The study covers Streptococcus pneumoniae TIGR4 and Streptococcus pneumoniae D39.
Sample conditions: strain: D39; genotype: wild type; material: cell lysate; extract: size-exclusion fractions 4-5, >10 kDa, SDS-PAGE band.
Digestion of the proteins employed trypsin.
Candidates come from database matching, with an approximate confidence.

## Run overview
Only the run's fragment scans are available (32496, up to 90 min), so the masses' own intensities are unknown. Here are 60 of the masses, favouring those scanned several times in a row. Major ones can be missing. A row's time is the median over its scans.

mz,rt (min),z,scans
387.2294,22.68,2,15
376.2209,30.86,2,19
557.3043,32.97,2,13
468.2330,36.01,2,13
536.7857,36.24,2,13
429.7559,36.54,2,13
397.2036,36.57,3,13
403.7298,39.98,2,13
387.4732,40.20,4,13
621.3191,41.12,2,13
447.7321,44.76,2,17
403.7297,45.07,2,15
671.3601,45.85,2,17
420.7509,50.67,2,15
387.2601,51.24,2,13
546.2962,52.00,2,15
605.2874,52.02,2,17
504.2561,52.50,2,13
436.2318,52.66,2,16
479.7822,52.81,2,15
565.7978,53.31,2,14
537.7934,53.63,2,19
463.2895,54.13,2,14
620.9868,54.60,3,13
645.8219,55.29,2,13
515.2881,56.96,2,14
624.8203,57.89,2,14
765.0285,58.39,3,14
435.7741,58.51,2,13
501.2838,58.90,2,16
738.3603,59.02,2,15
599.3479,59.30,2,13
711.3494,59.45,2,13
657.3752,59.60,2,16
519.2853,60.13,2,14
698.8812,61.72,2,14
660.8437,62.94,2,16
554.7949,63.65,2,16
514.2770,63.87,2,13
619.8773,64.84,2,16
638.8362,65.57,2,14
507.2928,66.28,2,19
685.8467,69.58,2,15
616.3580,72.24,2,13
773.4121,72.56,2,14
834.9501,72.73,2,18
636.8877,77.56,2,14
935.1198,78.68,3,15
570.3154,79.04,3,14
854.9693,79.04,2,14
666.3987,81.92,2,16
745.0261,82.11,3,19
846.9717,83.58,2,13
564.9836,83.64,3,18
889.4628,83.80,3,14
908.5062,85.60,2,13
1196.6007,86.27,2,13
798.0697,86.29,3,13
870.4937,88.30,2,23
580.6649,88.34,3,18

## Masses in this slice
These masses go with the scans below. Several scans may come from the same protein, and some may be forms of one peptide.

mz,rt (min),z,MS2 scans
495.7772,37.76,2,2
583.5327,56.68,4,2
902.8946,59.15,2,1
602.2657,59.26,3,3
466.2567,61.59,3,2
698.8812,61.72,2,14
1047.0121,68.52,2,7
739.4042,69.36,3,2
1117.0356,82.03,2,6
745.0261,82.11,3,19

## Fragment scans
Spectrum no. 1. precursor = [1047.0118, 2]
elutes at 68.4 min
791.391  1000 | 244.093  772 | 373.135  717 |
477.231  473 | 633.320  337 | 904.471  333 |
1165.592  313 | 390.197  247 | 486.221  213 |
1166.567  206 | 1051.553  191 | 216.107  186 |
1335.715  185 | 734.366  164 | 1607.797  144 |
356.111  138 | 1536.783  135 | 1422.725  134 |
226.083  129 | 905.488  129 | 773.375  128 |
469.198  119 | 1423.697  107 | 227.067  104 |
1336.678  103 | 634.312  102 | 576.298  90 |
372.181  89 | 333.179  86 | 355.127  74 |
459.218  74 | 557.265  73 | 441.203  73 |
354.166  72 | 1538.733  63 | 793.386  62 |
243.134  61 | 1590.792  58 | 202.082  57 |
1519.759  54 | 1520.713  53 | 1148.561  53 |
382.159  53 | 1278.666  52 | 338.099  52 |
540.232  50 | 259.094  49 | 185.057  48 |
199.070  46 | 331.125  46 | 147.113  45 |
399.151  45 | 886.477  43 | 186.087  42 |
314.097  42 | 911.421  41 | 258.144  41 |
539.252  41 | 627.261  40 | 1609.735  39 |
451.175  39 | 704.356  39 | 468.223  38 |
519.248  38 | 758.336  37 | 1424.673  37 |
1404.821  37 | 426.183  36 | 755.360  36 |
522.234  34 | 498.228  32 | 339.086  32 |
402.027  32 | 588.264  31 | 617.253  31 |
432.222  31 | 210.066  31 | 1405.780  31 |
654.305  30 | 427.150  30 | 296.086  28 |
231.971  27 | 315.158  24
Peak assignments:
791.391: y9+
244.093: b2+
373.135: b3+
477.231: y5+
633.320: y7+
904.471: y10+
1165.592: y12+
390.197: y4+
486.221: b4+
1051.553: y11+
1335.715: y14+
734.366: y8+
1607.797: y17+
356.111: b3-NH3+
1536.783: y16+
1422.725: y15+
226.083: b2-H2O+
773.375: y9-H2O+
469.198: b4-NH3+
227.067: b2-NH3+
576.298: y6+
372.181: y4-H2O+
333.179: y3+
355.127: b3-H2O+
459.218: y5-H2O+
557.265: b5+
243.134: internal-EL
1590.792: y17-NH3+
202.082: internal-NS
1519.759: y16-NH3+
1148.561: y12-NH3+
1278.666: y13+
540.232: b5-NH3+
259.094: internal-EE
331.125: internal-SGGE
147.113: y1+
886.477: y10-H2O+
186.087: internal-AN
911.421: b9-NH3+
258.144: y2-H2O+
539.252: b5-H2O+
758.336: b7+
432.222: internal-GINF
Possible sequences:
1. NEELANSGINFIGTGVSGGEK | 0.99
From: 6-phosphogluconate dehydrogenase, decarboxylating (gnd, A0A0H2ZLA5)

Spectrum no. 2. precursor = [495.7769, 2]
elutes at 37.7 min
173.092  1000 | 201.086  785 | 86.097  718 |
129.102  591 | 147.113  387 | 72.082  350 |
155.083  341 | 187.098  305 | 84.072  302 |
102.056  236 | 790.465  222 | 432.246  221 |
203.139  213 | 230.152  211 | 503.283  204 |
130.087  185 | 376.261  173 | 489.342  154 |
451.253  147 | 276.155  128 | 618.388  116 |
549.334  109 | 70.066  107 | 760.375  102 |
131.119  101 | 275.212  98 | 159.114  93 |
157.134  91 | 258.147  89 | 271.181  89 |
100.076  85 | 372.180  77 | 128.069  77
Peak assignments:
173.092: b2+
86.097: imm L/I
129.102: y1-H2O+
147.113: y1+
155.083: b2-H2O+
102.056: imm E
130.087: y1-NH3+
276.155: y2+
258.147: y2-H2O+
Possible sequences:
1. TATLNLTEK | 0.55
From: Uncharacterized protein (SAMEA2627268_02367, A0A4H9G6S3), if the peptide is right

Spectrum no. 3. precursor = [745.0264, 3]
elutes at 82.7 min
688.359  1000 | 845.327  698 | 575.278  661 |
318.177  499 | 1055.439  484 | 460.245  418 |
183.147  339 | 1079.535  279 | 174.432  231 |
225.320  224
Peak assignments:
688.359: y7+
845.327: b8+
575.278: y6+
318.177: y3+
460.245: y5+
1079.535: y10+
Possible sequences:
1. KDDEGQDGPIVDYILDAAGNK | 0.90
From: 6-phosphogluconate dehydrogenase, decarboxylating (gnd, A0A0H2ZLA5)

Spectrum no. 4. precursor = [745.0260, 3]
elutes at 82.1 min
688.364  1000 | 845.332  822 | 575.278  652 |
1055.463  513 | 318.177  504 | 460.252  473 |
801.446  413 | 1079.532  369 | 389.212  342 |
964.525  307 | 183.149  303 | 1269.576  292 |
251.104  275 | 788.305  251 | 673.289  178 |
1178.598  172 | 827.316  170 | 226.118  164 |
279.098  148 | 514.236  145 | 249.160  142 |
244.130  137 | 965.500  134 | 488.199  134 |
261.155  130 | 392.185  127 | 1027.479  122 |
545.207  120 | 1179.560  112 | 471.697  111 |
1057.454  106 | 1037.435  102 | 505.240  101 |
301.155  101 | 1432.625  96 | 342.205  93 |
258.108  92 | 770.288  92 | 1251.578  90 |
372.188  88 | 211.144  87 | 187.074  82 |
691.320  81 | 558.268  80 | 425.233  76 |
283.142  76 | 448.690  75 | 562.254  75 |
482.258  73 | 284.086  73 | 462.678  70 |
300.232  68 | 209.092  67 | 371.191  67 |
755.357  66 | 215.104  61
The same precursor as scan 3. Shared peaks include that scan's b8+, y3+, y5+, y6+, y7+ and y10+.
Peak assignments:
688.364: y7+
845.332: b8+
575.278: y6+
1055.463: b10+
318.177: y3+
460.252: y5+
801.446: y8+
1079.532: y10+
389.212: y4+
964.525: y9+
183.149: internal-PI-CO
1269.576: b12+
251.104: internal-DY-CO
788.305: b7+
673.289: b6+
1178.598: y11+
827.316: b8-H2O+
226.118: b2-H2O+
279.098: internal-DY
244.130: b2+
488.199: b4+
261.155: y2+
392.185: internal-DYI
471.697: b9++
301.155: y3-NH3+
1432.625: b13+
342.205: internal-ILD
258.108: internal-DAA
770.288: b7-H2O+
372.188: y4-NH3+
211.144: internal-PI
371.191: internal-LDAA
215.104: internal-VD
Possible sequences:
1. KDDEGQDGPIVDYILDAAGNK | 0.99
From: 6-phosphogluconate dehydrogenase, decarboxylating (gnd, A0A0H2ZLA5)

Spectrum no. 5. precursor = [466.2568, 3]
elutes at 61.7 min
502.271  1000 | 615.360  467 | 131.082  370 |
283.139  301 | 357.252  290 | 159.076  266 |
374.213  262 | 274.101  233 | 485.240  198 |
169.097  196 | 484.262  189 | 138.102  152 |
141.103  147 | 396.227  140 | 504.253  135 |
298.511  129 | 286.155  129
Peak assignments:
502.271: y4+
615.360: y5+
131.082: a2+
283.139: internal-PAN
159.076: b2+
374.213: y3+
274.101: b3+
485.240: y4-NH3+
169.097: internal-PA
484.262: y4-H2O+
141.103: internal-PA-CO
Possible sequences:
1. SADLPANLIQAQR | 0.90
From: 6-phosphogluconate dehydrogenase, decarboxylating (gnd, A0A0H2ZLA5)

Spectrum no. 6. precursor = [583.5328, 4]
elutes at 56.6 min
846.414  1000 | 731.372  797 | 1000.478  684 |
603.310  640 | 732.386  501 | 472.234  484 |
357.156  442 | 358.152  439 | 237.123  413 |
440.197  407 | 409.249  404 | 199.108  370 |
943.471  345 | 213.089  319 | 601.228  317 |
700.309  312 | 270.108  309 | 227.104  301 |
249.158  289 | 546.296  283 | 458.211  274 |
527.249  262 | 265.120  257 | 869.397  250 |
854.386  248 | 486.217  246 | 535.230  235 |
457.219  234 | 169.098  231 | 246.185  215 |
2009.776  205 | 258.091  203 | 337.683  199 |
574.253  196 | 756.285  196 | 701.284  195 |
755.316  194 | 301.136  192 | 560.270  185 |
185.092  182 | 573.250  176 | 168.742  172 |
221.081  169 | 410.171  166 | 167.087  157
Peak assignments:
846.414: y8+
731.372: y7+
1000.478: y10+
472.234: y9++
358.152: internal-GHY
409.249: y3+
943.471: y9+
270.108: internal-GPD
546.296: y4+
458.211: internal-PC[+57.0215]VT
527.249: internal-PEDGK
535.230: internal-PDGAGH
457.219: internal-GHYV
169.098: b2+
246.185: y2+
337.683: y6++
Possible sequences:
1. APEDGKPC[+57.0215]VTYIGPDGAGHYVK | 0.90
From: 6-phosphogluconate dehydrogenase, decarboxylating (gnd, A0A0H2ZLA5)

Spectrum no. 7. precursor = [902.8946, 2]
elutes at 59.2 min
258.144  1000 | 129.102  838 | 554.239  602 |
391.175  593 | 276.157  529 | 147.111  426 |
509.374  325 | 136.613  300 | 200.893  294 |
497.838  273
Peak assignments:
258.144: y2-H2O+
129.102: y1-H2O+
554.239: y4+
391.175: y3+
276.157: y2+
147.111: y1+
Possible sequences:
1. DKEGTFHYSWYDEK | 0.90
From: 6-phosphogluconate dehydrogenase, decarboxylating (gnd, A0A0H2ZLA5)

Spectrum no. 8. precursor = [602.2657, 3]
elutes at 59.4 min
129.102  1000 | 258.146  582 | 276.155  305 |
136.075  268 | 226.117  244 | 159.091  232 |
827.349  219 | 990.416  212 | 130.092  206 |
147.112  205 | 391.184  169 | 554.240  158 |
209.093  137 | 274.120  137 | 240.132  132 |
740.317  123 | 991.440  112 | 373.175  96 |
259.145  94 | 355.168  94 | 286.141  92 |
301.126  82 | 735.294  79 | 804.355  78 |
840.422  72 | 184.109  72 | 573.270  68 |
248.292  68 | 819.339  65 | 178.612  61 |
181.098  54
Same neutral mass as scan 7, at another charge and at about the same time. Recurring here: that scan's y1+, y2+, y3+ and y4+.
Peak assignments:
129.102: y1-H2O+
258.146: y2-H2O+
276.155: y2+
136.075: imm Y
226.117: b2-H2O+
159.091: imm W
827.349: y6+
990.416: y7+
147.112: y1+
391.184: y3+
554.240: y4+
740.317: y5+
373.175: b3+
355.168: b3-H2O+
301.126: internal-HY
Possible sequences:
1. DKEGTFHYSWYDEK | 0.99
From: 6-phosphogluconate dehydrogenase, decarboxylating (gnd, A0A0H2ZLA5)

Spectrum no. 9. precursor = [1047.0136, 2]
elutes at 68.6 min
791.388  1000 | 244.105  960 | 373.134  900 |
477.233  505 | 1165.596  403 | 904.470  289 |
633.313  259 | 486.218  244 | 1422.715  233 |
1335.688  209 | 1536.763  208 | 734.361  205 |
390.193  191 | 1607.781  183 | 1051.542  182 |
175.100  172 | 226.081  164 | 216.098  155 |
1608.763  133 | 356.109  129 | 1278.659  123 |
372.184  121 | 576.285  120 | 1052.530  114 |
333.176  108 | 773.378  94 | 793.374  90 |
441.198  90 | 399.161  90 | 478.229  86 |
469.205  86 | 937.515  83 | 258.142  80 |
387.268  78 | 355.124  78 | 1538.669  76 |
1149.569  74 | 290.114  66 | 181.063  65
Same precursor as scan 1 and at about the same time. Recurring here: scan 1's y10+, y11+, y12+, y13+, y14+, y15+, y16+ and y17+.
Peak assignments:
791.388: y9+
373.134: b3+
477.233: y5+
1165.596: y12+
904.470: y10+
633.313: y7+
486.218: b4+
1422.715: y15+
1335.688: y14+
1536.763: y16+
734.361: y8+
390.193: y4+
1607.781: y17+
1051.542: y11+
226.081: b2-H2O+
216.098: a2+
356.109: b3-NH3+
1278.659: y13+
372.184: y4-H2O+
333.176: y3+
773.378: y9-H2O+
258.142: y2-H2O+
355.124: b3-H2O+
Possible sequences:
1. NEELANSGINFIGTGVSGGEK | 0.99
From: 6-phosphogluconate dehydrogenase, decarboxylating (gnd, A0A0H2ZLA5)

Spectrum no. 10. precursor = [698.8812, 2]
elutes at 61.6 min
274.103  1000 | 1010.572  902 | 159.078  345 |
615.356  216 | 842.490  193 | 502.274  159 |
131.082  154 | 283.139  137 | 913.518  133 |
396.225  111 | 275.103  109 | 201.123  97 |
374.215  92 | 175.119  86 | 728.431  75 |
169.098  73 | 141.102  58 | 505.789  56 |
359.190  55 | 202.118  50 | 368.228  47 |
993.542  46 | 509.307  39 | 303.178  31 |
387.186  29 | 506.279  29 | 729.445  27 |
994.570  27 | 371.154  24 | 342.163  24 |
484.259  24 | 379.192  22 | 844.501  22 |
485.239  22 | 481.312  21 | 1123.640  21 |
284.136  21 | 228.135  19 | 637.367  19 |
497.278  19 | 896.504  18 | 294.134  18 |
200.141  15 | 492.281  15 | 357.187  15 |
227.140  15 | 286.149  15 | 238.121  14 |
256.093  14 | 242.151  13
Same neutral mass as scan 5, at another charge and at about the same time. Recurring here: that scan's b2+, b3+, y3+, y4+ and y5+.
Peak assignments:
274.103: b3+
1010.572: y9+
159.078: b2+
615.356: y5+
842.490: y7+
502.274: y4+
131.082: a2+
283.139: internal-PAN
913.518: y8+
396.225: internal-LPAN
374.215: y3+
175.119: y1+
728.431: y6+
169.098: internal-PA
141.102: internal-PA-CO
505.789: y9++
359.190: a4+
993.542: y9-NH3+
509.307: internal-PANLI
303.178: y2+
387.186: b4+
484.259: y4-H2O+
485.239: y4-NH3+
1123.640: y10+
228.135: internal-NL
637.367: internal-PANLIQ
497.278: y9-NH3++
896.504: y8-NH3+
200.141: internal-NL-CO
357.187: y3-NH3+
286.149: y2-NH3+
256.093: b3-H2O+
242.151: internal-IQ
Possible sequences:
1. SADLPANLIQAQR | 0.99
From: 6-phosphogluconate dehydrogenase, decarboxylating (gnd, A0A0H2ZLA5)

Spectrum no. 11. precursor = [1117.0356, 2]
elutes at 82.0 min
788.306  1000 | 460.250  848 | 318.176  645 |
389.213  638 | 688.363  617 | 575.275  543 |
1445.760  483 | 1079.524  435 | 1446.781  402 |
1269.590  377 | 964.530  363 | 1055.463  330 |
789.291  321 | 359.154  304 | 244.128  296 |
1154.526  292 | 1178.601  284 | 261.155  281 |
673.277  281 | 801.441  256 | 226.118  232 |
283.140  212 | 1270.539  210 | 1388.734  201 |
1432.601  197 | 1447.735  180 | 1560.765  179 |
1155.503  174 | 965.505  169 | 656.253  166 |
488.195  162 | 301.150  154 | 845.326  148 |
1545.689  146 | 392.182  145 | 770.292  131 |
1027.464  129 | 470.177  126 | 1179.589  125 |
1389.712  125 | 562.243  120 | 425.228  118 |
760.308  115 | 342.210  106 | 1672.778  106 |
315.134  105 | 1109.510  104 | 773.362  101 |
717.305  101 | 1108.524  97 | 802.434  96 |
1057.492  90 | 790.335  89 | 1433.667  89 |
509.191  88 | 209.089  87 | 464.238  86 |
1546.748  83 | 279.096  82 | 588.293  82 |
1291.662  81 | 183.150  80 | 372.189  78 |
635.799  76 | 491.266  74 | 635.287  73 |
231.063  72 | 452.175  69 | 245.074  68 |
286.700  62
Same neutral mass as scan 4, in a different charge state and at about the same time. The peaks in common include that scan's y3+, y4+, y5+, y6+, y7+, y8+, y10+ and y11+.
Peak assignments:
788.306: b7+
460.250: y5+
318.176: y3+
389.213: y4+
688.363: y7+
575.275: y6+
1445.760: y14+
1079.524: y10+
1055.463: b10+
359.154: b3+
244.128: b2+
1154.526: b11+
1178.601: y11+
261.155: y2+
673.277: b6+
801.441: y8+
226.118: b2-H2O+
1388.734: y13+
1432.601: b13+
1560.765: y15+
656.253: b6-NH3+
488.195: b4+
301.150: y3-NH3+
845.326: b8+
1545.689: b14+
392.182: internal-DYI
770.292: b7-H2O+
1027.464: a10+
760.308: a7+
773.362: b14++
1108.524: p-NH3++
279.096: internal-DY
372.189: y4-NH3+
635.287: b12++
245.074: internal-DE
Possible sequences:
1. KDDEGQDGPIVDYILDAAGNK | 0.99
From: 6-phosphogluconate dehydrogenase, decarboxylating (gnd, A0A0H2ZLA5)

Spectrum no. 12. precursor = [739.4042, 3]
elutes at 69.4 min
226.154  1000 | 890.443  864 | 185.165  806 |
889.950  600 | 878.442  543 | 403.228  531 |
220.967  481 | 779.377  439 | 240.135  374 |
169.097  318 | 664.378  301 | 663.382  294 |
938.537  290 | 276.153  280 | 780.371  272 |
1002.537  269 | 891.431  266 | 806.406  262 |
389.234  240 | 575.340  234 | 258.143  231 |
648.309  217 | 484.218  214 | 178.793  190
Peak assignments:
890.443: y16++ iso1
185.165: a2+
889.950: y16++
938.537: b9+
276.153: y2+
1002.537: y9+
389.234: y3+
258.143: y2-H2O+
648.309: internal-PAAFNF
Possible sequences:
1. VLPKPAAFNFEGDKAELIEK | 0.90
From: 6-phosphogluconate dehydrogenase, decarboxylating (gnd, A0A0H2ZLA5)

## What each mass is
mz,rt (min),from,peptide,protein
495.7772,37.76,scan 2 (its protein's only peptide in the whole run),TATLNLTEK (uncertain),"Uncharacterized protein (A0A4H9G6S3), if the peptide is right (rests on one peptide)"
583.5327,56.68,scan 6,APEDGKPC[+57.0215]VTYIGPDGAGHYVK,gnd
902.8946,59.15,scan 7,DKEGTFHYSWYDEK,gnd
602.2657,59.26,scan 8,DKEGTFHYSWYDEK,gnd
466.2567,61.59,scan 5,SADLPANLIQAQR,gnd
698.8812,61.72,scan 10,SADLPANLIQAQR,gnd
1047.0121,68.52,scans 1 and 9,NEELANSGINFIGTGVSGGEK,gnd
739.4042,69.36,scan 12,VLPKPAAFNFEGDKAELIEK,gnd
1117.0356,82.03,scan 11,KDDEGQDGPIVDYILDAAGNK,gnd
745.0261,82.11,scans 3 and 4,KDDEGQDGPIVDYILDAAGNK,gnd

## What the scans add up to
- Scans 1, 3, 4, 5, 6, 7, 8, 9, 10, 11 and 12: 6 peptides of 6-phosphogluconate dehydrogenase, decarboxylating (gnd, A0A0H2ZLA5). These scans cover residues 112-132, 163-184, 243-263, 305-324, 437-449 and 461-474 of its 474 residues.